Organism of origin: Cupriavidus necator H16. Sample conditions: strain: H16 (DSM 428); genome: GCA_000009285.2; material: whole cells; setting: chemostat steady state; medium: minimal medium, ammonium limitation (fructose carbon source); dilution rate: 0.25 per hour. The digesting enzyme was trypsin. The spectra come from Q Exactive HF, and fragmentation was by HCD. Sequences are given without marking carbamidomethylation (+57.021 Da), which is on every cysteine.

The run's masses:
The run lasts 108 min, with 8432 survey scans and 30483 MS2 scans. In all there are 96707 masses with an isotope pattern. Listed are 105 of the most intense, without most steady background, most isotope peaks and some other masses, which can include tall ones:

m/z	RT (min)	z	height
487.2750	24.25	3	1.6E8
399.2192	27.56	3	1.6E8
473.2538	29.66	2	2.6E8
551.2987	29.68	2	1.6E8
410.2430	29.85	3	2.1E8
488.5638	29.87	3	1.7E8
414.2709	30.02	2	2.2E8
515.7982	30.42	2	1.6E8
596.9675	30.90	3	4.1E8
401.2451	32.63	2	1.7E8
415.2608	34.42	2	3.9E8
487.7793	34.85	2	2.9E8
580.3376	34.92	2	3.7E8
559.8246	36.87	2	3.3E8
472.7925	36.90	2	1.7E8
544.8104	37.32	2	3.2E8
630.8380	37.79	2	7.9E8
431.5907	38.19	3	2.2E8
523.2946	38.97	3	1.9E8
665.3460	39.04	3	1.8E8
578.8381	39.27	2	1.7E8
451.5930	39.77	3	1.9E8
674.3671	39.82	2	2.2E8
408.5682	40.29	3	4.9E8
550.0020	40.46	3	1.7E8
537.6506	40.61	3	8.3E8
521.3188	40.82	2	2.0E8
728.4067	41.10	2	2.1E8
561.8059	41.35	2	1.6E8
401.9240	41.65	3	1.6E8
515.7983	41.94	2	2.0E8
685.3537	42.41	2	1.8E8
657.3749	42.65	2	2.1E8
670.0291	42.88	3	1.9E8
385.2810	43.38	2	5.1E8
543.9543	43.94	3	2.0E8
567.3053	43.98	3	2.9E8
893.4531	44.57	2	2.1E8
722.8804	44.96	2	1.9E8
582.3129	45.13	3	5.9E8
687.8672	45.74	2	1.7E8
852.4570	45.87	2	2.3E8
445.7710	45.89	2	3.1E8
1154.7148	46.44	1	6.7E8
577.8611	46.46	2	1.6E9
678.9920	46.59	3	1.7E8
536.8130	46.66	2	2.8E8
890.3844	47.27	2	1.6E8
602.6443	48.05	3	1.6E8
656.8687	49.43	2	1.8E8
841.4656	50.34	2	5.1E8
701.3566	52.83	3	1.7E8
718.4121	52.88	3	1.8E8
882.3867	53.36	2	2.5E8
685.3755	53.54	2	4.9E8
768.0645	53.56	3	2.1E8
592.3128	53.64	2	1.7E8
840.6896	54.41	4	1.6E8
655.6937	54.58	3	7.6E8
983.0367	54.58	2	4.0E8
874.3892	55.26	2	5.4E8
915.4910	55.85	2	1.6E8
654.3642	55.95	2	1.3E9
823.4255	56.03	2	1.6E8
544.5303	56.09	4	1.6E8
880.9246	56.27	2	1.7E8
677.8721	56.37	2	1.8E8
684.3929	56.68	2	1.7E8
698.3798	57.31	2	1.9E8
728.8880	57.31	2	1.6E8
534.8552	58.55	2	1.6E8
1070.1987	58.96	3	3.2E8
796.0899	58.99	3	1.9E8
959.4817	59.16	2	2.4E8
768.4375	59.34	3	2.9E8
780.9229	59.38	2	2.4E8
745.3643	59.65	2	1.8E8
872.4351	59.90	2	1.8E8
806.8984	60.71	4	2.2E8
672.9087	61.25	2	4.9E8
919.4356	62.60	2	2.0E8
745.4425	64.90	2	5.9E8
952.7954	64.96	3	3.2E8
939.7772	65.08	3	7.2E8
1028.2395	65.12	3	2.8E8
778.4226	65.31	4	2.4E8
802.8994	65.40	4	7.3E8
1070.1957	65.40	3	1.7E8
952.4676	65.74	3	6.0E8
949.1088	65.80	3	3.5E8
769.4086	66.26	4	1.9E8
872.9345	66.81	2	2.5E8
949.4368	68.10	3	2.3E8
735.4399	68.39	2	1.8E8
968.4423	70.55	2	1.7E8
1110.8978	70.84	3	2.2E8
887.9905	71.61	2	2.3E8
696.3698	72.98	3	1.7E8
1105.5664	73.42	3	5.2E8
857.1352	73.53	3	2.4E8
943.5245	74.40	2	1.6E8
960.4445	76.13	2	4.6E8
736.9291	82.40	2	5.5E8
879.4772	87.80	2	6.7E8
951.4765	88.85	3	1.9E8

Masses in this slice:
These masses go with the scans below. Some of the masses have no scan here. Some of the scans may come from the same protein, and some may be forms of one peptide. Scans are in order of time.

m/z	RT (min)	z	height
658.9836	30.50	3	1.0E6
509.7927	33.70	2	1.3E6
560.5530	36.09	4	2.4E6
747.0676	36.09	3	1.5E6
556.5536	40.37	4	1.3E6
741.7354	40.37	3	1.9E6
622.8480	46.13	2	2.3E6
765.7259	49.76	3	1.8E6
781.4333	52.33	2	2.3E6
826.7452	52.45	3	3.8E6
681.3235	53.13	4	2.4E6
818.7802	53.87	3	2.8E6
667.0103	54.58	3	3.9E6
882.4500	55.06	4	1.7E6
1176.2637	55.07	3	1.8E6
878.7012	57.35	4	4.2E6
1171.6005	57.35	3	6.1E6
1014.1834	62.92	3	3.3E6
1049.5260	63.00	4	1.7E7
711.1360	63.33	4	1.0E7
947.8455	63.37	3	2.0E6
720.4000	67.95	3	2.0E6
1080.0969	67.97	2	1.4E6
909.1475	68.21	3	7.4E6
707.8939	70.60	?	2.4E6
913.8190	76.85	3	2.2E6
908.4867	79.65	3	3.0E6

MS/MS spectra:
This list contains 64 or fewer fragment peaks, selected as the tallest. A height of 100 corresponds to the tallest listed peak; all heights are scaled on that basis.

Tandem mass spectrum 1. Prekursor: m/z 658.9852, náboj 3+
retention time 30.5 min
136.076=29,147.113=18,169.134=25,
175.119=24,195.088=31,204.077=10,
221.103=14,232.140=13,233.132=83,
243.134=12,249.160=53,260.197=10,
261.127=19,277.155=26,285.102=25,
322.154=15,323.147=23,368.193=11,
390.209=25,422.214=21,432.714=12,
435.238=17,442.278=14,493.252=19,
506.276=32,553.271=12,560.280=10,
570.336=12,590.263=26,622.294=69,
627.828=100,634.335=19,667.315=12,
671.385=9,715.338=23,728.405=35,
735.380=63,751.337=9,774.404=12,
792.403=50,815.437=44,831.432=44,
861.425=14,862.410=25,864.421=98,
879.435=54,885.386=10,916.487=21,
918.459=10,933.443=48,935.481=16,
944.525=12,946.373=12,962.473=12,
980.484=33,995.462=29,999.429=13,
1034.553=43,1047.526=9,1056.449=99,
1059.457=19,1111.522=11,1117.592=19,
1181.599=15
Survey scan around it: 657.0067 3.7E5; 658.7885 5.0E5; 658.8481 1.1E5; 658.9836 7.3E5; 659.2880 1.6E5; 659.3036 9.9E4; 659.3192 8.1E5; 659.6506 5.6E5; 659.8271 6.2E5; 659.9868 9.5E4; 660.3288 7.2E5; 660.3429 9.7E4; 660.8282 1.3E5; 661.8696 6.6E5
Ions assigned:
| m/z | ion |
|---|---|
| 175.119 | y1 |
| 195.088 | b2 |
| 322.154 | y2 |
| 323.147 | b3 |
| 368.193 | b7++ |
| 422.214 | b4 |
| 432.714 | b8++ |
| 435.238 | y3 |
| 442.278 | y4-CH4SO |
| 493.252 | b5 |
| 506.276 | y4 |
| 570.336 | y5-CH4SO |
| 622.294 | b6 |
| 634.335 | y5 |
| 671.385 | y6-CH4SO |
| 728.405 | y7-CH4SO |
| 735.380 | b7 |
| 792.403 | y7 |
| 815.437 | y8-CH4SO |
| 861.425 | y8-H2O |
| 862.410 | y8-NH3 |
| 864.421 | b8 |
| 879.435 | y8 |
| 916.487 | y9-CH4SO |
| 962.473 | y9-H2O |
| 980.484 | y9 |
| 995.462 | b9 |
| 1047.526 | y10-CH4SO |
| 1111.522 | y10 |
Putative peptide: GHQVAEIEMTSGTQAIM(ox)R
ID confidence: very high, 99%
Could also be: none
Protein: Glutathione hydrolase proenzyme (ggt, Q0KCN2)

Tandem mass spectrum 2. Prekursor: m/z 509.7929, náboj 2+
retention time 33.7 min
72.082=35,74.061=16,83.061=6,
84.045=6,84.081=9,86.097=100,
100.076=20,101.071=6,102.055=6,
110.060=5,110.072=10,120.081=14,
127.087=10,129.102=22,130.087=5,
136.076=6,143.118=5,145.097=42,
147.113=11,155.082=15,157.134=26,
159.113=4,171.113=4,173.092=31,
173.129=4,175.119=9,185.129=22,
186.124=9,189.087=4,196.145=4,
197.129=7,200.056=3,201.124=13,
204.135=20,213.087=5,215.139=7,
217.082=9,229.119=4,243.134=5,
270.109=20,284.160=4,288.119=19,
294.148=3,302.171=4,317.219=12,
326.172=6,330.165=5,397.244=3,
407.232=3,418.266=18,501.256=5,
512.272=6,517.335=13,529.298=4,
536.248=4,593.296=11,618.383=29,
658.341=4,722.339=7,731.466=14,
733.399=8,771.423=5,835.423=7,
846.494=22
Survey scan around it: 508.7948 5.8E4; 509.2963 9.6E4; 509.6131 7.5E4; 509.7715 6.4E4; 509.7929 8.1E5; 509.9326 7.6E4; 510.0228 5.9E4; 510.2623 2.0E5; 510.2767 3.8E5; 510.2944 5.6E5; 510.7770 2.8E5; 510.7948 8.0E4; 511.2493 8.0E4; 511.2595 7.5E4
Ions assigned:
| m/z | ion |
|---|---|
| 72.082 | imm V |
| 74.061 | imm T |
| 84.081 | imm K-NH3 |
| 86.097 | imm L/I |
| 129.102 | y1-H2O |
| 130.087 | y1-NH3 |
| 143.118 | int. IG-CO |
| 145.097 | a2 |
| 147.113 | y1 |
| 155.082 | b2-H2O |
| 171.113 | int. IG |
| 173.092 | b2 |
| 173.129 | int. TV-CO |
| 186.124 | y2-H2O |
| 189.087 | int. TD-CO |
| 197.129 | int. LT-H2O |
| 201.124 | int. TV |
| 204.135 | y2 |
| 215.139 | int. LT |
| 217.082 | int. TD |
| 229.119 | int. DL |
| 270.109 | b3-H2O |
| 284.160 | int. TVT-H2O |
| 288.119 | b3 |
| 302.171 | int. TVT |
| 317.219 | y3 |
| 330.165 | int. TDL |
| 418.266 | y4 |
| 517.335 | y5 |
| 618.383 | y6 |
| 731.466 | y7 |
| 846.494 | y8 |
Putative peptide: ATDLTVTIGK
ID confidence: very high, 99%
Could also be: none
Protein: Do family serine endopeptidase (H16_A3401, Q0K6A2)

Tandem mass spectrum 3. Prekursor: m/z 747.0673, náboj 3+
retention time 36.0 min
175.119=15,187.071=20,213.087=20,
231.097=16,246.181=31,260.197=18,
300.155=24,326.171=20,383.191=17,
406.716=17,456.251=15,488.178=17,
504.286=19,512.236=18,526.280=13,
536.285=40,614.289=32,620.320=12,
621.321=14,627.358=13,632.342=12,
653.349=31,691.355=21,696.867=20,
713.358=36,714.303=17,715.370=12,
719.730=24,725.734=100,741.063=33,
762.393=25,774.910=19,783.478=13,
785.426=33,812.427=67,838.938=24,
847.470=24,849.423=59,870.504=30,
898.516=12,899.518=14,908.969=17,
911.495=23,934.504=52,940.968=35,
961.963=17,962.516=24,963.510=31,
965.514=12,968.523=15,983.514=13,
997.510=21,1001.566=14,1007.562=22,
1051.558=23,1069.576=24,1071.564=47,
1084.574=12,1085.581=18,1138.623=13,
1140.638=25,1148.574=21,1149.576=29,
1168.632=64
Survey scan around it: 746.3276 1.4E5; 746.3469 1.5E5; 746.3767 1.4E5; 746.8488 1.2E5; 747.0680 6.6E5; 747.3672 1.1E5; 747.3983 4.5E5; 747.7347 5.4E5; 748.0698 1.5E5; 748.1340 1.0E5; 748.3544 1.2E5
Ions assigned:
| m/z | ion |
|---|---|
| 246.181 | y2 |
| 406.716 | b7++ |
| 456.251 | b8++ |
| 504.286 | y10-CH4SO++ |
| 526.280 | b10-H2O++ |
| 536.285 | y10++ |
| 614.289 | b5 |
| 653.349 | b12++ |
| 696.867 | b13++ |
| 713.358 | b6 |
| 725.734 | precursor-CH4SO+++ |
| 741.063 | precursor-H2O+++ |
| 774.910 | b15++ |
| 783.478 | y8-CH4SO |
| 812.427 | b7 |
| 838.938 | b16++ |
| 847.470 | y8 |
| 870.504 | y9-CH4SO |
| 911.495 | b8 |
| 934.504 | y9 |
| 940.968 | b18++ |
| 968.523 | b9 |
| 997.510 | b19++ |
| 1007.562 | y10-CH4SO |
| 1051.558 | b10-H2O |
| 1071.564 | y10 |
| 1140.638 | a11 |
| 1168.632 | b11 |
Putative peptide: RDQVDVVVGTVHSGVQM(ox)GIVK
ID confidence: very high, 99%
Could also be: none
Protein: ABC transporter permease (H16_A1414, Q0KBS2)
Further peaks fit a co-eluting peptide: ETIGEISAAAQVM(ox)R [z=2] - y1 175.119, b2 231.097, y5 620.320, y6 691.355, y7 762.393, y8 849.423, y11 1148.574

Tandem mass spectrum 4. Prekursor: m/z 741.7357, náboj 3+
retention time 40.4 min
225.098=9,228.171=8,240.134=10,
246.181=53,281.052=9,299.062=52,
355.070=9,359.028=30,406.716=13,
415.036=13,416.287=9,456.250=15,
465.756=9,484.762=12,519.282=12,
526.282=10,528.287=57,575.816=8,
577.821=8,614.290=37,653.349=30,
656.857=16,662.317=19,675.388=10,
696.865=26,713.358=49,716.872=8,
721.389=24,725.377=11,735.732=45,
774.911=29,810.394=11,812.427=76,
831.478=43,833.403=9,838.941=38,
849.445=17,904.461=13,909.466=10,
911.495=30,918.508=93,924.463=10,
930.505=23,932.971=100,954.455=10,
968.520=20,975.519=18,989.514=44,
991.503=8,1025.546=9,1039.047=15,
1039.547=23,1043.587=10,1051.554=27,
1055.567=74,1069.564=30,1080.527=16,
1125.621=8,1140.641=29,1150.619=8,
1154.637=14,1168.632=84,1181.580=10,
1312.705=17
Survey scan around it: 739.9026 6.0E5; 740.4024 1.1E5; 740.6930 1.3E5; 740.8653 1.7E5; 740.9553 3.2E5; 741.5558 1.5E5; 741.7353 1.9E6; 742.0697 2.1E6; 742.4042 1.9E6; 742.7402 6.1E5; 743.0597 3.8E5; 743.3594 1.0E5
Against scan 3, the neutral mass is about 15.99 Da lighter. Shared peaks include that scan's b8++, b9, b11, b12++, b13++, b15++, b16++ and y2. Moved by the same mass, divided by the ion's charge: scan 3's b18++ to 932.971, b19++ to 989.514, y8 to 831.478, y9 to 918.508, y10 to 1055.567.
Ions assigned:
| m/z | ion |
|---|---|
| 225.098 | int. HS |
| 228.171 | y2-H2O |
| 246.181 | y2 |
| 406.716 | b7++ |
| 416.287 | y4 |
| 456.250 | b8++ |
| 484.762 | b9++ |
| 519.282 | y10-H2O++ |
| 526.282 | b10-H2O++ |
| 528.287 | y10++ |
| 575.816 | b11-H2O++ |
| 577.821 | y11++ |
| 614.290 | b5 |
| 653.349 | b12++ |
| 656.857 | y13++ |
| 675.388 | y6 |
| 696.865 | b13++ |
| 713.358 | b6 |
| 725.377 | b14++ |
| 735.732 | precursor-H2O+++ |
| 774.911 | b15++ |
| 812.427 | b7 |
| 831.478 | y8 |
| 838.941 | b16++ |
| 904.461 | b17++ |
| 911.495 | b8 |
| 918.508 | y9 |
| 924.463 | b18-NH3++ |
| 932.971 | b18++ |
| 968.520 | b9 |
| 989.514 | b19++ |
| 1039.047 | b20++ |
| 1039.547 | b20++ isotope |
| 1051.554 | b10-H2O |
| 1055.567 | y10 |
| 1069.564 | b10 |
| 1140.641 | a11 |
| 1150.619 | b11-H2O |
| 1154.637 | y11 |
| 1168.632 | b11 |
| 1312.705 | y13 |
Putative peptide: RDQVDVVVGTVHSGVQMGIVK
ID confidence: very high, 99%
Could also be: none
Protein: ABC transporter permease (H16_A1414, Q0KBS2)

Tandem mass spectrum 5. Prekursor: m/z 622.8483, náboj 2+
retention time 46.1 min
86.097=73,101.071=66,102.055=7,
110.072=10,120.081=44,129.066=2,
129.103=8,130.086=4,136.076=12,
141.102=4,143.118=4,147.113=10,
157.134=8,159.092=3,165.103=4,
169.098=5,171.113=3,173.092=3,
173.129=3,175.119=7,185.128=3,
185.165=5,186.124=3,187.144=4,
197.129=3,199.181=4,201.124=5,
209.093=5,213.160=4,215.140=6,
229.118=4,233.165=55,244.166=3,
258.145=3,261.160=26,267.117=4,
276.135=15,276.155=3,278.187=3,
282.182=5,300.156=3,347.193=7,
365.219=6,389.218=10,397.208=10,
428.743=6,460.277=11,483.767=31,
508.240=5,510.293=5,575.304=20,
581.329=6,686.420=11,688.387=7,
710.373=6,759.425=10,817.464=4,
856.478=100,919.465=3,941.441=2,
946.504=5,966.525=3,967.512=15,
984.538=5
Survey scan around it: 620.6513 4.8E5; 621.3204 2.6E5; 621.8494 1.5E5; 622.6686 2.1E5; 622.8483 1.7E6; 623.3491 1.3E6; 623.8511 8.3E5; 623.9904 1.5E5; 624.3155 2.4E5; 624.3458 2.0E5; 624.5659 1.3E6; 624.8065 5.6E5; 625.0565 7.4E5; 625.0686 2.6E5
Ions assigned:
| m/z | ion |
|---|---|
| 86.097 | imm L/I |
| 101.071 | imm Q |
| 102.055 | imm E |
| 120.081 | imm F |
| 129.103 | y1-H2O |
| 130.086 | y1-NH3 |
| 141.102 | int. PA-CO |
| 147.113 | y1 |
| 157.134 | int. AI-CO |
| 169.098 | int. PA |
| 185.128 | int. AI |
| 201.124 | int. ID-CO |
| 229.118 | int. ID |
| 233.165 | a2 |
| 258.145 | y2-H2O |
| 261.160 | b2 |
| 276.135 | int. FQ |
| 276.155 | y2 |
| 282.182 | int. PAI |
| 300.156 | int. AID |
| 347.193 | y3 |
| 389.218 | b3 |
| 397.208 | int. PAID |
| 428.743 | y8++ |
| 460.277 | y4 |
| 483.767 | y9-H2O++ |
| 510.293 | int. PAIDL |
| 575.304 | y5 |
| 581.329 | int. PAIDLA |
| 688.387 | y6 |
| 759.425 | y7 |
| 856.478 | y8 |
| 966.525 | y9-H2O |
| 967.512 | y9-NH3 |
| 984.538 | y9 |
Putative peptide: LFQPAIDLAEK
ID confidence: very high, 99%
Could also be: none
Protein: Glutathione hydrolase proenzyme (ggt, Q0KCN2)

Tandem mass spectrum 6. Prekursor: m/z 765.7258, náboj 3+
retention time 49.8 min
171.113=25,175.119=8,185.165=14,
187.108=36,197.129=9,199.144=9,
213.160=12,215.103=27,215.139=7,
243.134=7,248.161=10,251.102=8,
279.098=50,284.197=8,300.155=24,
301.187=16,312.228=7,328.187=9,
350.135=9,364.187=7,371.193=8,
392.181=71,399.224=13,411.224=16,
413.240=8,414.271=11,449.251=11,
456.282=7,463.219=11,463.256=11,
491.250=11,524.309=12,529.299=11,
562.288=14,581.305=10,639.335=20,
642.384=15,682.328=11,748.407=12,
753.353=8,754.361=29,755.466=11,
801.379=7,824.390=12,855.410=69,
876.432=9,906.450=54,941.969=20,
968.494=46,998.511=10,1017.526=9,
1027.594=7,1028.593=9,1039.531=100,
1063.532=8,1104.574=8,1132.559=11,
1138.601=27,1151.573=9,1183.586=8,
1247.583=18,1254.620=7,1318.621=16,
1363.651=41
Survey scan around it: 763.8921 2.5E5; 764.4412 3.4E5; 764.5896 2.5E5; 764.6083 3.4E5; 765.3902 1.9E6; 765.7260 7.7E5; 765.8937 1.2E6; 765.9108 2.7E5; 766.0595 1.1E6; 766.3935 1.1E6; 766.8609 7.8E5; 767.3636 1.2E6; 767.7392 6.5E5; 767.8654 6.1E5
Ions assigned:
| m/z | ion |
|---|---|
| 171.113 | b2 |
| 175.119 | y1 |
| 284.197 | int. LVA |
| 300.155 | b3 |
| 328.187 | int. DLV |
| 399.224 | int. DLVA |
| 411.224 | int. ELAP |
| 413.240 | b4 |
| 449.251 | int. PITH |
| 581.305 | y5 |
| 682.328 | y13++ |
| 753.353 | y7 |
| 801.379 | y15++ |
| 824.390 | y8 |
| 906.450 | y17++ |
| 941.969 | y18++ |
| 998.511 | y19++ |
| 1151.573 | y11 |
| 1363.651 | y13 |
Putative peptide: GLELAPITHPN(deam)DLVAGDTASFR
ID confidence: very high, 98%
Could also be: none
Protein: ABC-type transporter, periplasmic component (H16_B2502, Q0JY90)

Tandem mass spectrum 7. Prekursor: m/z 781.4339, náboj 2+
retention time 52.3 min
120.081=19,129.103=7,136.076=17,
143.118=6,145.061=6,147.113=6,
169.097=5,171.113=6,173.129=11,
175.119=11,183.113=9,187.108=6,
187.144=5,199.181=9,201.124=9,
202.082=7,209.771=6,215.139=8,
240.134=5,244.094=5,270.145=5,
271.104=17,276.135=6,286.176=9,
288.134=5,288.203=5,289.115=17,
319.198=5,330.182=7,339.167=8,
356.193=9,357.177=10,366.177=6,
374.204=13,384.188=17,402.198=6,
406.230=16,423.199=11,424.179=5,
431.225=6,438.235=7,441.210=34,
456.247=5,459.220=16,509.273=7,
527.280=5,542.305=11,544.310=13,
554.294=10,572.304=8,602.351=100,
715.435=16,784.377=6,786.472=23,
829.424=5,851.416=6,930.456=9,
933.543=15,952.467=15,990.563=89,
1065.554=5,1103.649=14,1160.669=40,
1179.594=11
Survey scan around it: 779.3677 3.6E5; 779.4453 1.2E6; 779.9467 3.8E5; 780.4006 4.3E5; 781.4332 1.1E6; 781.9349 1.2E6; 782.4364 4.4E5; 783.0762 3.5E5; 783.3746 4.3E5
Ions assigned:
| m/z | ion |
|---|---|
| 120.081 | imm F |
| 129.103 | y1-H2O |
| 143.118 | int. LG-CO |
| 145.061 | b2 |
| 147.113 | y1 |
| 169.097 | int. VS-H2O |
| 171.113 | int. LG |
| 187.108 | int. VS |
| 201.124 | y2-NH3 |
| 202.082 | b3 |
| 271.104 | b4-H2O |
| 276.135 | int. GFA |
| 289.115 | b4 |
| 319.198 | y3 |
| 374.204 | a5 |
| 384.188 | b5-H2O |
| 402.198 | b5 |
| 406.230 | y4 |
| 431.225 | a6 |
| 441.210 | b6-H2O |
| 456.247 | int. PVSTA |
| 459.220 | b6 |
| 544.310 | a7 |
| 554.294 | b7-H2O |
| 572.304 | b7 |
| 602.351 | y6 |
| 715.435 | y7 |
| 786.472 | y8 |
| 829.424 | b10-H2O |
| 933.543 | y9 |
| 990.563 | y10 |
| 1103.649 | y11 |
| 1160.669 | y12 |
Putative peptide: SGGSLGIGFAIPVSTAK
ID confidence: very high, 99%
Could also be: none
Protein: Do family serine endopeptidase (H16_A3401, Q0K6A2)

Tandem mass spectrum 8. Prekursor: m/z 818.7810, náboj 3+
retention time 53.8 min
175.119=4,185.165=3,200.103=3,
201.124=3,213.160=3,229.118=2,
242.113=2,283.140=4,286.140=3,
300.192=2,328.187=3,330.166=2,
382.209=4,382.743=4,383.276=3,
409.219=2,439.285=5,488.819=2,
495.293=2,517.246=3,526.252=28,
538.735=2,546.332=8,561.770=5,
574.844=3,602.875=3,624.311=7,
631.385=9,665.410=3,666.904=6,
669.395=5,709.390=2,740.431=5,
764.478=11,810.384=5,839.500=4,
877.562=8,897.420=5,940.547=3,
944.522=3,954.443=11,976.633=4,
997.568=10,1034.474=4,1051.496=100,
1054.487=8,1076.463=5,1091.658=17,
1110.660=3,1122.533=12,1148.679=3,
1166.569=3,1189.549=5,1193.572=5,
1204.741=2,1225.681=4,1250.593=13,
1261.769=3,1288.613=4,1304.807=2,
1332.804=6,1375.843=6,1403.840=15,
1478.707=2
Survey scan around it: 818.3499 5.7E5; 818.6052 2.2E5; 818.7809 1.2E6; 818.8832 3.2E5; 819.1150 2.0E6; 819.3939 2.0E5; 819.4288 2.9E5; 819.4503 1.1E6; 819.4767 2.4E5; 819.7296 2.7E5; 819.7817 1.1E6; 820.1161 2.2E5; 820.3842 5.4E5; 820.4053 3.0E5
Ions assigned:
| m/z | ion |
|---|---|
| 175.119 | y1 |
| 185.165 | int. VI-CO |
| 200.103 | int. GAA |
| 201.124 | int. DL-CO |
| 213.160 | int. VI |
| 229.118 | int. DL |
| 242.113 | int. PGS |
| 283.140 | int. PGQ |
| 286.140 | int. DLG |
| 328.187 | int. IVD |
| 382.209 | int. PGQV |
| 382.743 | b7++ |
| 383.276 | b3 |
| 409.219 | y3 |
| 439.285 | b8++ |
| 488.819 | b9++ |
| 495.293 | int. PGQVI |
| 517.246 | y9-H2O++ |
| 526.252 | y9++ |
| 546.332 | b10++ |
| 561.770 | y10++ |
| 602.875 | b11++ |
| 624.311 | y5 |
| 631.385 | b12++ |
| 665.410 | b6 |
| 666.904 | b13++ |
| 764.478 | b7 |
| 810.384 | y6 |
| 877.562 | b8 |
| 897.420 | y7 |
| 954.443 | y8 |
| 976.633 | b9 |
| 1034.474 | y9-NH3 |
| 1051.496 | y9 |
| 1091.658 | b10 |
| 1122.533 | y10 |
| 1193.572 | y11 |
| 1204.741 | b11 |
| 1250.593 | y12 |
| 1261.769 | b12 |
| 1304.807 | a13 |
| 1332.804 | b13 |
| 1375.843 | a14 |
| 1403.840 | b14 |
| 1478.707 | y14 |
Putative peptide: LIRPGQVIVDLGAAPGSWSQYAR
ID confidence: very high, 99%
Could also be: none
Protein: Ribosomal RNA large subunit methyltransferase E (rlmE, Q0K8Y4)
Further peaks fit a co-eluting peptide: VVTLDLGTVAPSLAGPK [z=2] - b3 300.192, y7 669.395, y8 740.431, y9 839.500, y10 940.547, y11 997.568, y13 1225.681

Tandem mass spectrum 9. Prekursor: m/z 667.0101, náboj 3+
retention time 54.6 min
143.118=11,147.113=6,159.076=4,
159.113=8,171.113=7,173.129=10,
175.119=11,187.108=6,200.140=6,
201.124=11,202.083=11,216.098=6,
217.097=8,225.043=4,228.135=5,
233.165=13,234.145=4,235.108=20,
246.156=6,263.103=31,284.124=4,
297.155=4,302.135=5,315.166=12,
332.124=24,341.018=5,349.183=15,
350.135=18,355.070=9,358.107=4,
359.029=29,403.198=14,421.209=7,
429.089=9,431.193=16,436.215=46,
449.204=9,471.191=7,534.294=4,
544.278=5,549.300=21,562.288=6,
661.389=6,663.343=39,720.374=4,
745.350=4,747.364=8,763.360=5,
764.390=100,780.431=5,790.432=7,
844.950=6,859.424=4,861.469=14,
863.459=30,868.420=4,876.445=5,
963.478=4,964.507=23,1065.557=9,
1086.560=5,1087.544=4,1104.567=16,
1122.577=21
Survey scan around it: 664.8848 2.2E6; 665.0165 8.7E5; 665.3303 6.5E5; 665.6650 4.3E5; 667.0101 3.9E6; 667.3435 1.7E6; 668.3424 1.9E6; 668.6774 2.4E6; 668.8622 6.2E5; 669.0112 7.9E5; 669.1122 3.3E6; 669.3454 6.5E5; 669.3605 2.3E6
Ions assigned: no assignments
Putative peptide: not identified

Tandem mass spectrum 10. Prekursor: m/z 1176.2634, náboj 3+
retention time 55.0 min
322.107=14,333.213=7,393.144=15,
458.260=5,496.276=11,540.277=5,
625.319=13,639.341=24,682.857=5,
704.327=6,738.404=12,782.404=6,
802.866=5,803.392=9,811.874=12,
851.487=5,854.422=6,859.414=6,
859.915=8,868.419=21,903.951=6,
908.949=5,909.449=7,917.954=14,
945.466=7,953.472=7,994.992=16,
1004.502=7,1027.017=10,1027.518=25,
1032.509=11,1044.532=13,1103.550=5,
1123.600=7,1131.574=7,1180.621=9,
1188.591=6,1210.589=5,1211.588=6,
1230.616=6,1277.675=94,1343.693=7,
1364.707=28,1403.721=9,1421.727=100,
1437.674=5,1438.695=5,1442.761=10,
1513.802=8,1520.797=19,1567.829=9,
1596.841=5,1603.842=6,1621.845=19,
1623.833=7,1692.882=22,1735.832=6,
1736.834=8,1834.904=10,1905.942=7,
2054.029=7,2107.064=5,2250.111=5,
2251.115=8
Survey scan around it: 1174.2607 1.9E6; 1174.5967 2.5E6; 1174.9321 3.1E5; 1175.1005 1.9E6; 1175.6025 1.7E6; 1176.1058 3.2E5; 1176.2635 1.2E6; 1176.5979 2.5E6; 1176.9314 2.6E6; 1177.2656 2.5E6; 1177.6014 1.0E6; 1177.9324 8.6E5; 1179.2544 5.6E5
Ions assigned:
| m/z | ion |
|---|---|
| 322.107 | b3 |
| 333.213 | y3 |
| 393.144 | b4 |
| 496.276 | y4 |
| 540.277 | int. PGGSQI |
| 625.319 | y5 |
| 639.341 | y12++ |
| 682.857 | y13++ |
| 704.327 | b7 |
| 738.404 | y6 |
| 802.866 | b15-H2O++ |
| 803.392 | b8 |
| 811.874 | b15++ |
| 851.487 | y7 |
| 859.414 | b16-H2O++ |
| 859.915 | b16-H2O++ isotope |
| 868.419 | b16++ |
| 908.949 | b17-H2O++ |
| 909.449 | b17-NH3++ |
| 917.954 | b17++ |
| 953.472 | b18++ |
| 994.992 | b19-H2O++ |
| 1044.532 | b20-H2O++ |
| 1123.600 | y10 |
| 1180.621 | y11 |
| 1277.675 | y12 |
| 1364.707 | y13 |
| 1403.721 | y14-H2O |
| 1421.727 | y14 |
| 1437.674 | b13 |
| 1520.797 | y15 |
| 1567.829 | y30++ |
| 1603.842 | y16-H2O |
| 1621.845 | y16 |
| 1692.882 | y17 |
| 1735.832 | b16 |
| 1736.834 | b16 isotope |
| 1834.904 | b17 |
| 1905.942 | b18 |
| 2250.111 | b22 |
| 2251.115 | b22 isotope |
Putative peptide: SSM(ox)APTLVFDRESGQLVATVGSPGGSQIIEYVSK
ID confidence: very high, 99%
Could also be: none
Protein: Glutathione hydrolase proenzyme (ggt, Q0KCN2)

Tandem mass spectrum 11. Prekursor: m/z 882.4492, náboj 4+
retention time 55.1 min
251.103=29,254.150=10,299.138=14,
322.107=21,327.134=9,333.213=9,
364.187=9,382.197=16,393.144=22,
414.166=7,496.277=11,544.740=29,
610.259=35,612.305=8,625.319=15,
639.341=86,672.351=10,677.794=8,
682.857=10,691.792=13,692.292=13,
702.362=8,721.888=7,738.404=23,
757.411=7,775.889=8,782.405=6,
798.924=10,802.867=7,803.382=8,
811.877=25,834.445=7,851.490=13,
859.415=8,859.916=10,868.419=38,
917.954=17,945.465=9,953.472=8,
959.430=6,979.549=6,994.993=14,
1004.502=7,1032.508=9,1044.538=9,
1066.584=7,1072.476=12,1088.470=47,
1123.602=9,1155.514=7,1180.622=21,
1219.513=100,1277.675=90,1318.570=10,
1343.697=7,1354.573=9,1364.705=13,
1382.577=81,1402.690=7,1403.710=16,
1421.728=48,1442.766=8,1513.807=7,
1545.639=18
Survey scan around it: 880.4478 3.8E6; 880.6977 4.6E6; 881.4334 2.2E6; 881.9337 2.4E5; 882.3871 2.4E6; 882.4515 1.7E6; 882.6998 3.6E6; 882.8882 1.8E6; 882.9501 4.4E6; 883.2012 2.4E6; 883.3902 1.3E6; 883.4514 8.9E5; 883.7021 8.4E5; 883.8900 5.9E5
The same neutral mass as scan 10, at another charge and at about the same time. Shared peaks include that scan's y7, y10, y11, y12, y12++, y13, y13++ and y14.
Ions assigned:
| m/z | ion |
|---|---|
| 322.107 | b3 |
| 333.213 | y3 |
| 393.144 | b4 |
| 496.277 | y4 |
| 625.319 | y5 |
| 639.341 | y12++ |
| 682.857 | y13++ |
| 702.362 | y14-H2O++ |
| 738.404 | y6 |
| 802.867 | b15-H2O++ |
| 811.877 | b15++ |
| 851.490 | y7 |
| 859.415 | b16-H2O++ |
| 859.916 | b16-H2O++ isotope |
| 868.419 | b16++ |
| 917.954 | b17++ |
| 953.472 | b18++ |
| 979.549 | y8 |
| 994.993 | b19-H2O++ |
| 1066.584 | y9 |
| 1123.602 | y10 |
| 1180.622 | y11 |
| 1277.675 | y12 |
| 1364.705 | y13 |
| 1403.710 | y14-H2O |
| 1421.728 | y14 |
Putative peptide: SSM(ox)APTLVFDRESGQLVATVGSPGGSQIIEYVSK
ID confidence: very high, 99%
Could also be: none
Protein: Glutathione hydrolase proenzyme (ggt, Q0KCN2)
Further peaks fit a co-eluting peptide: M(ox)TTHPVEFEMYYSL [z=2] - y3 382.197, b8 959.430, b9 1088.470, b10 1219.513, b11 1382.577, b12 1545.639

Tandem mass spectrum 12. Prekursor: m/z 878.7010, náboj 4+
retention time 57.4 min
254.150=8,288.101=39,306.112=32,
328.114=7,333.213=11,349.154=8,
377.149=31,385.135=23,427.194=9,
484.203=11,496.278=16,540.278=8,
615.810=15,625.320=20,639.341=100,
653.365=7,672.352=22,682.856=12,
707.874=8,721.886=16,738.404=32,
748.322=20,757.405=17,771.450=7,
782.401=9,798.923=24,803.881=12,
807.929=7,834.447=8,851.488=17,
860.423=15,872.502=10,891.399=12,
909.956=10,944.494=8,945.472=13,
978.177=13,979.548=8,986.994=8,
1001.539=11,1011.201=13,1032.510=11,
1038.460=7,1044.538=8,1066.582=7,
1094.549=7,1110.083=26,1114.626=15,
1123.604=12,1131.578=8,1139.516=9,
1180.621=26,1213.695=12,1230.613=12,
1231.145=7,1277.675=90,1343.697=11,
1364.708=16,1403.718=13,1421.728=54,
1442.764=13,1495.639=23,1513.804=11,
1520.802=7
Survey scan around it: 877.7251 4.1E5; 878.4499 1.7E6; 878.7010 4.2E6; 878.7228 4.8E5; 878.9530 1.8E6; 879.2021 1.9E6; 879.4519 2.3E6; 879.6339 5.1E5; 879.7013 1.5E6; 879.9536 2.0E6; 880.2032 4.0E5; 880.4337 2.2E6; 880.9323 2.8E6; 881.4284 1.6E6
Ions assigned:
| m/z | ion |
|---|---|
| 288.101 | b3-H2O |
| 306.112 | b3 |
| 333.213 | y3 |
| 349.154 | a4 |
| 377.149 | b4 |
| 427.194 | int. PGGSQ |
| 496.278 | y4 |
| 540.278 | int. PGGSQI |
| 625.320 | y5 |
| 639.341 | y12++ |
| 682.856 | y13++ |
| 738.404 | y6 |
| 803.881 | b15++ |
| 851.488 | y7 |
| 860.423 | b16++ |
| 909.956 | b17++ |
| 945.472 | b18++ |
| 979.548 | y8 |
| 986.994 | b19-H2O++ |
| 1066.582 | y9 |
| 1123.604 | y10 |
| 1180.621 | y11 |
| 1277.675 | y12 |
| 1364.708 | y13 |
| 1403.718 | y14-H2O |
| 1421.728 | y14 |
| 1520.802 | y15 |
Putative peptide: SSMAPTLVFDRESGQLVATVGSPGGSQIIEYVSK picked at isotope +1
ID confidence: very high, 99%
Could also be: none
Protein: Glutathione hydrolase proenzyme (ggt, Q0KCN2)

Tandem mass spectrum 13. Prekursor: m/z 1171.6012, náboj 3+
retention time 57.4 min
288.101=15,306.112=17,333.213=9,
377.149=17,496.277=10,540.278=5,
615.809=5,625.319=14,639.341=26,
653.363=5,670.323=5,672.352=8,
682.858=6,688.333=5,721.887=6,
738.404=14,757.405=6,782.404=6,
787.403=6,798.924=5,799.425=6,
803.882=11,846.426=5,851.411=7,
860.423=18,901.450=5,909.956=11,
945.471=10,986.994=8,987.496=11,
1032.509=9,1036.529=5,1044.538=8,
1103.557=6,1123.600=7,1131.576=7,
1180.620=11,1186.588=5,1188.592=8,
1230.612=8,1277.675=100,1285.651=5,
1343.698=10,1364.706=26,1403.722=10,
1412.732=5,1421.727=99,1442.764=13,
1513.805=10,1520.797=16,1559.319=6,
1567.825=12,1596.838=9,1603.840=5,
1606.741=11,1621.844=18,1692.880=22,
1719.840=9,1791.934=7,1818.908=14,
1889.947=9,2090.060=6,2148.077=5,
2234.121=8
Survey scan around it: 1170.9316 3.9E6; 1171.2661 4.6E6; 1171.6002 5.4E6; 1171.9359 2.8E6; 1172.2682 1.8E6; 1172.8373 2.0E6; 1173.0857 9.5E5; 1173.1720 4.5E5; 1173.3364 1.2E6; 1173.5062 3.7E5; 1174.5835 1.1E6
Ions assigned:
| m/z | ion |
|---|---|
| 288.101 | b3-H2O |
| 306.112 | b3 |
| 333.213 | y3 |
| 377.149 | b4 |
| 496.277 | y4 |
| 540.278 | int. PGGSQI |
| 625.319 | y5 |
| 639.341 | y12++ |
| 670.323 | b7-H2O |
| 682.858 | y13++ |
| 688.333 | b7 |
| 738.404 | y6 |
| 787.403 | b8 |
| 803.882 | b15++ |
| 851.411 | b16-H2O++ |
| 860.423 | b16++ |
| 901.450 | b17-NH3++ |
| 909.956 | b17++ |
| 945.471 | b18++ |
| 986.994 | b19-H2O++ |
| 987.496 | b19-H2O++ isotope |
| 1036.529 | b20-H2O++ |
| 1123.600 | y10 |
| 1180.620 | y11 |
| 1277.675 | y12 |
| 1364.706 | y13 |
| 1403.722 | y14-H2O |
| 1421.727 | y14 |
| 1520.797 | y15 |
| 1559.319 | y30-NH3++ |
| 1567.825 | y30++ |
| 1603.840 | y16-H2O |
| 1606.741 | b15 |
| 1621.844 | y16 |
| 1692.880 | y17 |
| 1719.840 | b16 |
| 1791.934 | y18 |
| 1818.908 | b17 |
| 1889.947 | b18 |
| 2090.060 | b20 |
| 2234.121 | b22 |
Putative peptide: SSMAPTLVFDRESGQLVATVGSPGGSQIIEYVSK picked at isotope +2
ID confidence: very high, 99%
Could also be: none
Protein: Glutathione hydrolase proenzyme (ggt, Q0KCN2)

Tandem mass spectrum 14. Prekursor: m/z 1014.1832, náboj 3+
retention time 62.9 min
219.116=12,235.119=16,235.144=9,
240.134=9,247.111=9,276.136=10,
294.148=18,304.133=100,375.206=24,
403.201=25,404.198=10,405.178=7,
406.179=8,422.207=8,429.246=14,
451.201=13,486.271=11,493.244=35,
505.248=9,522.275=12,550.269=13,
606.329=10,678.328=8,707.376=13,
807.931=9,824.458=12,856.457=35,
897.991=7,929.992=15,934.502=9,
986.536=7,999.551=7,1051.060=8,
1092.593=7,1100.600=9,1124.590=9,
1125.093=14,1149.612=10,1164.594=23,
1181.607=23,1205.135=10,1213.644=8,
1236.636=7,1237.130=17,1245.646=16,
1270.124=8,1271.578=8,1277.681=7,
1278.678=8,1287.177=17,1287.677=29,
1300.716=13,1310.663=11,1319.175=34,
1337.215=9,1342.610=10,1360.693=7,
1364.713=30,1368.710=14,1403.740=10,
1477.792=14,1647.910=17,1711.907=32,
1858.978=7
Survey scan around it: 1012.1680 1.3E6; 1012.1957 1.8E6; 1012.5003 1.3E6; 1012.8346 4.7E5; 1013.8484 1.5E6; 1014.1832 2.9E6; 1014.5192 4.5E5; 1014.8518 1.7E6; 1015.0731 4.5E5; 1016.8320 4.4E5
Ions assigned: no assignments
Putative peptide: none found

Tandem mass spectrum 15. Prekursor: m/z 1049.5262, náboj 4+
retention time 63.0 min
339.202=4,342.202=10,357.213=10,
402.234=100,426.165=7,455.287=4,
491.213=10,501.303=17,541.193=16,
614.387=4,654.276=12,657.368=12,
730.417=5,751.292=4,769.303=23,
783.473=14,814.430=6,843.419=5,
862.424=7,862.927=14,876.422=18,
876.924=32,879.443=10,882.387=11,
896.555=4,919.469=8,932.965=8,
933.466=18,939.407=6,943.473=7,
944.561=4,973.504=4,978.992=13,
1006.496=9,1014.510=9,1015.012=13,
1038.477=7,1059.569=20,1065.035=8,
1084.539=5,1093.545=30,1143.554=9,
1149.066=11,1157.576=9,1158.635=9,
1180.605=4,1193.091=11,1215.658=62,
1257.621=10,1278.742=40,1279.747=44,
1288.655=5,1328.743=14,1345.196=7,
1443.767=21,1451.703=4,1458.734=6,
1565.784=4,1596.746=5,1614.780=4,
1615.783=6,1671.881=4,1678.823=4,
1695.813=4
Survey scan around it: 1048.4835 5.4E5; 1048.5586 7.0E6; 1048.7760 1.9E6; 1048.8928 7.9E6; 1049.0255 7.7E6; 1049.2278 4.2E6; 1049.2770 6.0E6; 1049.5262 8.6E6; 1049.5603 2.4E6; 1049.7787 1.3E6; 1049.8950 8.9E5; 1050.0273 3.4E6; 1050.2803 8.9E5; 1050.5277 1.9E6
Ions assigned:
| m/z | ion |
|---|---|
| 339.202 | b3-H2O |
| 357.213 | b3 |
| 657.368 | y6 |
| 730.417 | b6 |
| 879.443 | y16++ |
| 943.473 | y17++ |
| 978.992 | y18++ |
| 1006.496 | y9 |
| 1014.510 | y19++ |
| 1015.012 | y19++ isotope |
| 1065.035 | y20++ |
| 1084.539 | y21-H2O++ |
| 1093.545 | y21++ |
| 1143.554 | y10 |
| 1149.066 | y22-NH3++ |
| 1157.576 | y22++ |
| 1193.091 | y23++ |
| 1257.621 | y24++ |
| 1458.734 | y13 |
| 1565.784 | b15 |
Putative peptide: DKIPLYGSGFLTDGTLEAQGTAAQGLETTLHYADGLTNPR picked at isotope +3
ID confidence: high, 90%
Could also be: none
Protein: ABC transporter permease (H16_A1414, Q0KBS2)

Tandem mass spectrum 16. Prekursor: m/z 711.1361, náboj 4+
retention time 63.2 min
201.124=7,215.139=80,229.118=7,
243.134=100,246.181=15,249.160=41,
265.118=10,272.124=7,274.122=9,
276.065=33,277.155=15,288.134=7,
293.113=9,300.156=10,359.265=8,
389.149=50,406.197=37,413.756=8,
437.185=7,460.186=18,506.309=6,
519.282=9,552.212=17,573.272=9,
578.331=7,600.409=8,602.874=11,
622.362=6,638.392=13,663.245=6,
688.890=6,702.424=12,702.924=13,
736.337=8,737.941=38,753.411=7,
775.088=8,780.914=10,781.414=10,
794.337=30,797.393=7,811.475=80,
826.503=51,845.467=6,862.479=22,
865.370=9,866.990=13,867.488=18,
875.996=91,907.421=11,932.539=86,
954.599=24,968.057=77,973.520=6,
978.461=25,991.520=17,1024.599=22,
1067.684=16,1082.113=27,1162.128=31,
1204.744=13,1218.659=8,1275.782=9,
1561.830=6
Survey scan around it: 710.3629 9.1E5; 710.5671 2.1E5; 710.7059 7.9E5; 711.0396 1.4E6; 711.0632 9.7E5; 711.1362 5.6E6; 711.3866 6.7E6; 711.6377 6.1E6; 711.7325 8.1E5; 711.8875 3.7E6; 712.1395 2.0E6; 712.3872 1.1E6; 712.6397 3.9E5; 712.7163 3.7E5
Ions assigned:
| m/z | ion |
|---|---|
| 201.124 | int. DL-CO |
| 215.139 | a2 |
| 229.118 | int. DL |
| 243.134 | b2 |
| 246.181 | y2 |
| 249.160 | int. YL-CO |
| 265.118 | int. EY-CO |
| 274.122 | int. LC |
| 276.065 | int. CD |
| 277.155 | int. YL |
| 293.113 | int. EY |
| 300.156 | int. DLA |
| 359.265 | y3 |
| 389.149 | int. LCD |
| 406.197 | b3 |
| 413.756 | y8++ |
| 437.185 | int. YLC |
| 460.186 | int. CDLA |
| 519.282 | b4 |
| 552.212 | int. YLCD |
| 600.409 | y6 |
| 602.874 | y11++ |
| 638.392 | y12++ |
| 702.424 | y13++ |
| 702.924 | y13++ isotope |
| 737.941 | y14++ |
| 775.088 | y21+++ |
| 794.337 | b6 |
| 811.475 | y15++ |
| 826.503 | y8 |
| 866.990 | y16-H2O++ |
| 867.488 | y16-NH3++ |
| 875.996 | y16++ |
| 907.421 | b7 |
| 932.539 | y17++ |
| 954.599 | y9 |
| 968.057 | y18++ |
| 978.461 | b8 |
| 1024.599 | y19++ |
| 1067.684 | y10 |
| 1082.113 | y20++ |
| 1162.128 | y21++ |
| 1204.744 | y11 |
| 1275.782 | y12 |
Putative peptide: IEYLCDLALEFAQAHLKPEGALLVK
ID confidence: very high, 99%
Could also be: none
Protein: Ribosomal RNA large subunit methyltransferase E (rlmE, Q0K8Y4)

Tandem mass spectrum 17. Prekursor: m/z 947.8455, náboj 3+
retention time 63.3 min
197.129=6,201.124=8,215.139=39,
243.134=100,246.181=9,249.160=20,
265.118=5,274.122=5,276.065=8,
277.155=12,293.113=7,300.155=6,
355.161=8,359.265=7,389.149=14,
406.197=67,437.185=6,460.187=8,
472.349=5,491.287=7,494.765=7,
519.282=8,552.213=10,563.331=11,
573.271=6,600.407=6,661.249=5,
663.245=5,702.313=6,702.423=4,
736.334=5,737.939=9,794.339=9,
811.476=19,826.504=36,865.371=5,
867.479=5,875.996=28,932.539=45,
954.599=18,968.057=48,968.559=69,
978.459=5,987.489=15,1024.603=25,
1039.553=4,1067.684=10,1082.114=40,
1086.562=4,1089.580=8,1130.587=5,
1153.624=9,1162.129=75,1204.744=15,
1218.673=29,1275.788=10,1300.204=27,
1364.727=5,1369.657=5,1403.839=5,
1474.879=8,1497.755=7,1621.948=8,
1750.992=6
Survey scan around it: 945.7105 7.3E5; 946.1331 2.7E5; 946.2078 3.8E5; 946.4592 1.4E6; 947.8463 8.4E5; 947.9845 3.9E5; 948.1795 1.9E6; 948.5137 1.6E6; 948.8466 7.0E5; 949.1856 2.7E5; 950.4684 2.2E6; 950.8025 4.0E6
The same neutral mass as scan 16, at another charge and at about the same time. Recurring here: scan 16's y14++, y15++, y16++, y17++, y18++, y19++, y20++ and y21++.
Ions assigned:
| m/z | ion |
|---|---|
| 215.139 | a2 |
| 243.134 | b2 |
| 246.181 | y2 |
| 249.160 | int. YL-CO |
| 265.118 | int. EY-CO |
| 274.122 | int. LC |
| 276.065 | int. CD |
| 277.155 | int. YL |
| 293.113 | int. EY |
| 300.155 | int. DLA |
| 355.161 | int. PEGA |
| 359.265 | y3 |
| 389.149 | int. LCD |
| 406.197 | b3 |
| 437.185 | int. YLC |
| 460.187 | int. CDLA |
| 472.349 | y4 |
| 491.287 | a4 |
| 519.282 | b4 |
| 552.213 | int. YLCD |
| 600.407 | y6 |
| 702.423 | y13++ |
| 737.939 | y14++ |
| 794.339 | b6 |
| 811.476 | y15++ |
| 826.504 | y8 |
| 867.479 | y16-NH3++ |
| 875.996 | y16++ |
| 932.539 | y17++ |
| 954.599 | y9 |
| 968.057 | y18++ |
| 968.559 | y18++ isotope |
| 978.459 | b8 |
| 1024.603 | y19++ |
| 1067.684 | y10 |
| 1082.114 | y20++ |
| 1153.624 | y21-NH3++ |
| 1162.129 | y21++ |
| 1204.744 | y11 |
| 1218.673 | y22++ |
| 1275.788 | y12 |
| 1300.204 | y23++ |
| 1364.727 | y24++ |
| 1403.839 | y13 |
| 1474.879 | y14 |
| 1621.948 | y15 |
| 1750.992 | y16 |
Putative peptide: IEYLCDLALEFAQAHLKPEGALLVK
ID confidence: very high, 99%
Could also be: none
Protein: Ribosomal RNA large subunit methyltransferase E (rlmE, Q0K8Y4)

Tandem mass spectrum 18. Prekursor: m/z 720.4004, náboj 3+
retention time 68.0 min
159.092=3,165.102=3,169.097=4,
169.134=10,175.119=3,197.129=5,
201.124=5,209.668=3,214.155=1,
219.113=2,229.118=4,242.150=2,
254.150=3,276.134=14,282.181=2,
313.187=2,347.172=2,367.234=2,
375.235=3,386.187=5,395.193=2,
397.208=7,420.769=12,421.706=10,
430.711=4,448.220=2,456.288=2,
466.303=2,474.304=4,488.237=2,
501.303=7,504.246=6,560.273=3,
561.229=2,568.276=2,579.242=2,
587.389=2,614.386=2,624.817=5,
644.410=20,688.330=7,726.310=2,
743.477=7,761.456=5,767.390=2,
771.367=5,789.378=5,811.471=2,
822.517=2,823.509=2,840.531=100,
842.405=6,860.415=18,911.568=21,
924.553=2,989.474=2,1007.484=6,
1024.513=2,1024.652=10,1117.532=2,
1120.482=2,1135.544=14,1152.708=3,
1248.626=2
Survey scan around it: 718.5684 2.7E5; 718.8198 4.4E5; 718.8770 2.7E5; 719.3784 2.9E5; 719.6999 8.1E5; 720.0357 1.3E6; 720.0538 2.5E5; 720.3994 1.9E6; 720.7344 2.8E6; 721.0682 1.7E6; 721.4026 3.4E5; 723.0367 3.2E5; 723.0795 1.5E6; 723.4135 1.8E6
Ions assigned:
| m/z | ion |
|---|---|
| 169.097 | b2 |
| 169.134 | int. PV-CO |
| 175.119 | y1 |
| 197.129 | int. PV |
| 201.124 | int. LS |
| 214.155 | int. QL-CO |
| 219.113 | int. AF |
| 229.118 | int. ID |
| 242.150 | int. QL |
| 254.150 | int. PVG |
| 276.134 | int. FQ |
| 282.181 | b3 |
| 313.187 | int. QLA |
| 347.172 | int. AFQ |
| 367.234 | int. PVGL |
| 375.235 | y3 |
| 397.208 | b4 |
| 420.769 | y8++ |
| 448.220 | int. QTAF |
| 456.288 | y9++ |
| 466.303 | int. PVGLV |
| 474.304 | y4 |
| 560.273 | b5 |
| 587.389 | y5 |
| 644.410 | y6 |
| 688.330 | b6 |
| 743.477 | y7 |
| 771.367 | b7-H2O |
| 789.378 | b7 |
| 822.517 | y8-H2O |
| 823.509 | y8-NH3 |
| 840.531 | y8 |
| 842.405 | b8-H2O |
| 860.415 | b8 |
| 911.568 | y9 |
| 989.474 | b9-H2O |
| 1007.484 | b9 |
| 1024.652 | y10 |
| 1117.532 | b10-H2O |
| 1135.544 | b10 |
| 1152.708 | y11 |
| 1248.626 | b11 |
Putative peptide: PAIDYQTAFQLAPVGLVLSR
ID confidence: very high, 99%
Could also be: none
Protein: PAS and helix-turn-helix domain-containing protein (H16_A1330, Q0KC01)

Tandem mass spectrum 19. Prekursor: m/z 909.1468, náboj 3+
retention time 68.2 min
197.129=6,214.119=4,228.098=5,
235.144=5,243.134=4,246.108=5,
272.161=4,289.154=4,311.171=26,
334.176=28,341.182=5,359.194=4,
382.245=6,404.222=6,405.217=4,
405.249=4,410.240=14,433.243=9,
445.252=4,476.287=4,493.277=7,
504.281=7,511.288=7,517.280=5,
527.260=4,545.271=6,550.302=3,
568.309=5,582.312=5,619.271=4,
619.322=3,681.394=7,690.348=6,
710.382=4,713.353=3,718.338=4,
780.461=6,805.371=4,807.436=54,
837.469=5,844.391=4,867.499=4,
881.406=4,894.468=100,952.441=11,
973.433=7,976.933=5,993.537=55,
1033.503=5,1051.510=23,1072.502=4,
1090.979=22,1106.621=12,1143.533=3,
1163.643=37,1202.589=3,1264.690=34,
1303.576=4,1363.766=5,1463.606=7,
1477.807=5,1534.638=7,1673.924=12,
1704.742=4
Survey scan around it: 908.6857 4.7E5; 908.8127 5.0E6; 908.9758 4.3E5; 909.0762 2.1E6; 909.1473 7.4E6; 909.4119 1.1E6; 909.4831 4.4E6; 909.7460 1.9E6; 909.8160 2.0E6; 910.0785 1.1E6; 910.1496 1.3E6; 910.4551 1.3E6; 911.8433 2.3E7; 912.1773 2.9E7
Ions assigned:
| m/z | ion |
|---|---|
| 197.129 | int. VP |
| 214.119 | int. VN |
| 272.161 | int. TGL |
| 311.171 | int. PVN |
| 334.176 | b3 |
| 404.222 | y7++ |
| 405.249 | a4 |
| 410.240 | int. VPVN |
| 433.243 | b4 |
| 476.287 | a5 |
| 504.281 | b5 |
| 511.288 | int. PVNVT |
| 568.309 | int. PVNVTG |
| 690.348 | b7 |
| 710.382 | y6 |
| 805.371 | b8 |
| 807.436 | y7 |
| 837.469 | y16++ |
| 894.468 | y8 |
| 952.441 | b9 |
| 993.537 | y9 |
| 1033.503 | b10-H2O |
| 1051.510 | b10 |
| 1106.621 | y10 |
| 1163.643 | y11 |
| 1264.690 | y12 |
| 1363.766 | y13 |
| 1477.807 | y14 |
| 1673.924 | y16 |
Putative peptide: GLYVADADFVPVNVTGLVSPSYLATR picked at isotope +1
ID confidence: very high, 99%
Could also be: none
Protein: Glutathione hydrolase proenzyme (ggt, Q0KCN2)

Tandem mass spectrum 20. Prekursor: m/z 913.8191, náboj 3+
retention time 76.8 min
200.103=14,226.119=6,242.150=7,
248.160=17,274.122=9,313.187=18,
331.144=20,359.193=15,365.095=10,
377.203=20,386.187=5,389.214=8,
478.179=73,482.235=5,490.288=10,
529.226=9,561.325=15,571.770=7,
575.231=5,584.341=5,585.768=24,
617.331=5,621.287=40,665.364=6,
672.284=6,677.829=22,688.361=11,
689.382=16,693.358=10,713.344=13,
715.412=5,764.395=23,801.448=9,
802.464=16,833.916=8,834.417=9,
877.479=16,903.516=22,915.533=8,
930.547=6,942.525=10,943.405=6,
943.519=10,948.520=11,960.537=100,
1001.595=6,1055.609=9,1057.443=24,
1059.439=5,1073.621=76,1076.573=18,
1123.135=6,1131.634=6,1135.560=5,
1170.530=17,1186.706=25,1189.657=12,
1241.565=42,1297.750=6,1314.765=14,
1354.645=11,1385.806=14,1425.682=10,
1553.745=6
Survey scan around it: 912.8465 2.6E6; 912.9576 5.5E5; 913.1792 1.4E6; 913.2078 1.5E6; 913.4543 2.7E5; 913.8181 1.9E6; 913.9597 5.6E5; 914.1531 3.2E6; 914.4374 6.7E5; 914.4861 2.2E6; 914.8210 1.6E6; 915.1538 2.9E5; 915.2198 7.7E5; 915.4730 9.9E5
Ions assigned:
| m/z | ion |
|---|---|
| 200.103 | int. AQ |
| 242.150 | int. QI |
| 248.160 | y2 |
| 274.122 | b2 |
| 313.187 | int. IAQ |
| 331.144 | b3 |
| 359.193 | y3-H2O |
| 365.095 | int. CGM(ox) |
| 377.203 | y3 |
| 478.179 | b4 |
| 490.288 | y4 |
| 561.325 | y5 |
| 575.231 | b5 |
| 672.284 | b6 |
| 689.382 | y6 |
| 802.464 | y7 |
| 903.516 | y8 |
| 943.405 | b9 |
| 943.519 | y9-NH3 |
| 960.537 | y9 |
| 1055.609 | y10-H2O |
| 1057.443 | b11 |
| 1073.621 | y10 |
| 1123.135 | y23-NH3++ |
| 1131.634 | y23++ |
| 1170.530 | b12 |
| 1186.706 | y11 |
| 1241.565 | b13 |
| 1297.750 | y12-NH3 |
| 1314.765 | y12 |
| 1354.645 | b14 |
| 1385.806 | y13 |
| 1425.682 | b15 |
| 1553.745 | b16 |
Putative peptide: ICGM(ox)PPPSSGGIAIAQILGTLQALETK
ID confidence: very high, 99%
Could also be: none
Protein: Glutathione hydrolase proenzyme (ggt, Q0KCN2)

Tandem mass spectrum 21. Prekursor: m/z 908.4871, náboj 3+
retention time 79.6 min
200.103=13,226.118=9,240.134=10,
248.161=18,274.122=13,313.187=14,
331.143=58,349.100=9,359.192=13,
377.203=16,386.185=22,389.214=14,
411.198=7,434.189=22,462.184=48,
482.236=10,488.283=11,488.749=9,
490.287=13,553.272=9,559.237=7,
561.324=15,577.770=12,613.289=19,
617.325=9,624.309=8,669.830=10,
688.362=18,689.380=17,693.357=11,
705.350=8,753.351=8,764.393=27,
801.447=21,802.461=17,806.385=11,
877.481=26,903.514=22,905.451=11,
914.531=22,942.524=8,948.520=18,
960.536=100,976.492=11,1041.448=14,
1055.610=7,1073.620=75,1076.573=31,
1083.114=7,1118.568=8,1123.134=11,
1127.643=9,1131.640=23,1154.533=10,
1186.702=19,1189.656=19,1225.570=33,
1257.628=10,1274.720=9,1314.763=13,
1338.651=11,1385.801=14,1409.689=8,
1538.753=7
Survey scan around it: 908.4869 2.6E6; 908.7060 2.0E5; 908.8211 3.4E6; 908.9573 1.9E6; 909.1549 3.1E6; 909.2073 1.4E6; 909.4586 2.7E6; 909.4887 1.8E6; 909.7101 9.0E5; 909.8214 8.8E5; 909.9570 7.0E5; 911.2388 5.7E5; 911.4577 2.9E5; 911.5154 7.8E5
Relative to scan 20, this peptide measures about 16.00 Da lighter. Recurring here: that scan's y7, y8, y9, y10, y11, y12, y13 and y23++. Shifted by that mass: that scan's b4 to 462.184, b5 to 559.237, b11 to 1041.448, b12 to 1154.533, b13 to 1225.570.
Ions assigned:
| m/z | ion |
|---|---|
| 200.103 | int. AQ |
| 248.161 | y2 |
| 274.122 | b2 |
| 313.187 | int. IAQ |
| 331.143 | b3 |
| 349.100 | int. CGM |
| 359.192 | y3-H2O |
| 377.203 | y3 |
| 434.189 | a4 |
| 462.184 | b4 |
| 490.287 | y4 |
| 559.237 | b5 |
| 561.324 | y5 |
| 689.380 | y6 |
| 802.461 | y7 |
| 903.514 | y8 |
| 942.524 | y9-H2O |
| 960.536 | y9 |
| 1041.448 | b11 |
| 1055.610 | y10-H2O |
| 1073.620 | y10 |
| 1083.114 | y22++ |
| 1123.134 | y23-NH3++ |
| 1131.640 | y23++ |
| 1154.533 | b12 |
| 1186.702 | y11 |
| 1225.570 | b13 |
| 1314.763 | y12 |
| 1338.651 | b14 |
| 1385.801 | y13 |
| 1409.689 | b15 |
Putative peptide: ICGMPPPSSGGIAIAQILGTLQALETK
ID confidence: very high, 99%
Could also be: none
Protein: Glutathione hydrolase proenzyme (ggt, Q0KCN2)

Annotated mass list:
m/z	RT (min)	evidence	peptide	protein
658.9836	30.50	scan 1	GHQVAEIEMTSGTQAIM(ox)R	ggt
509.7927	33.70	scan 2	ATDLTVTIGK	Do family serine endopeptidase (Q0K6A2)
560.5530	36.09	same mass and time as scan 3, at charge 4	RDQVDVVVGTVHSGVQM(ox)GIVK	ABC transporter permease (Q0KBS2)
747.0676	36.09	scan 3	RDQVDVVVGTVHSGVQM(ox)GIVK	ABC transporter permease (Q0KBS2)
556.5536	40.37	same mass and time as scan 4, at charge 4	RDQVDVVVGTVHSGVQMGIVK	ABC transporter permease (Q0KBS2)
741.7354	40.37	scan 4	RDQVDVVVGTVHSGVQMGIVK	ABC transporter permease (Q0KBS2)
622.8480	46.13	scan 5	LFQPAIDLAEK	ggt
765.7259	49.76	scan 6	GLELAPITHPN(deam)DLVAGDTASFR	ABC-type transporter, periplasmic component (Q0JY90)
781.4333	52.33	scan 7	SGGSLGIGFAIPVSTAK	Do family serine endopeptidase (Q0K6A2)
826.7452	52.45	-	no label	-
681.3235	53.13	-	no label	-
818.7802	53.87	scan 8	LIRPGQVIVDLGAAPGSWSQYAR	rlmE
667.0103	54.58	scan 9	no label	-
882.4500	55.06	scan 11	SSM(ox)APTLVFDRESGQLVATVGSPGGSQIIEYVSK	ggt
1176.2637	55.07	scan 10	SSM(ox)APTLVFDRESGQLVATVGSPGGSQIIEYVSK	ggt
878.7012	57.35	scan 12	SSMAPTLVFDRESGQLVATVGSPGGSQIIEYVSK picked at isotope +1	ggt
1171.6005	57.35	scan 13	SSMAPTLVFDRESGQLVATVGSPGGSQIIEYVSK picked at isotope +2	ggt
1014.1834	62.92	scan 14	no label	-
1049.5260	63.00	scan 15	DKIPLYGSGFLTDGTLEAQGTAAQGLETTLHYADGLTNPR picked at isotope +3	ABC transporter permease (Q0KBS2)
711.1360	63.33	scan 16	IEYLCDLALEFAQAHLKPEGALLVK	rlmE
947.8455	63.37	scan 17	IEYLCDLALEFAQAHLKPEGALLVK	rlmE
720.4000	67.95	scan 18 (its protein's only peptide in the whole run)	PAIDYQTAFQLAPVGLVLSR	PAS and helix-turn-helix domain-containing protein (Q0KC01) (rests on one peptide)
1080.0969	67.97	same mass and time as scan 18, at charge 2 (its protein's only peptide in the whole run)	PAIDYQTAFQLAPVGLVLSR	PAS and helix-turn-helix domain-containing protein (Q0KC01) (rests on one peptide)
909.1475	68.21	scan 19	GLYVADADFVPVNVTGLVSPSYLATR picked at isotope +1	ggt
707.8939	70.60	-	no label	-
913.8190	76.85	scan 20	ICGM(ox)PPPSSGGIAIAQILGTLQALETK	ggt
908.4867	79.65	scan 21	ICGMPPPSSGGIAIAQILGTLQALETK	ggt

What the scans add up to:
- Scans 1, 5, 10, 11, 12, 13, 19, 20 and 21: 5 peptides of Glutathione hydrolase proenzyme (ggt, Q0KCN2). These scans cover residues 193-203, 312-338, 380-405, 504-537 and 584-601 of its 626 residues.
- Scans 2 and 7: 2 peptides of Do family serine endopeptidase (H16_A3401, Q0K6A2). These scans cover residues 258-274 and 373-382 of its 397 residues.
- Scans 3, 4 and 15: 2 peptides of ABC transporter permease (H16_A1414, Q0KBS2). These scans cover residues 104-124 and 257-296 of its 400 residues.
- Scans 8, 16 and 17: 2 peptides of Ribosomal RNA large subunit methyltransferase E (rlmE, Q0K8Y4). These scans cover residues 45-67 and 150-174 of its 221 residues.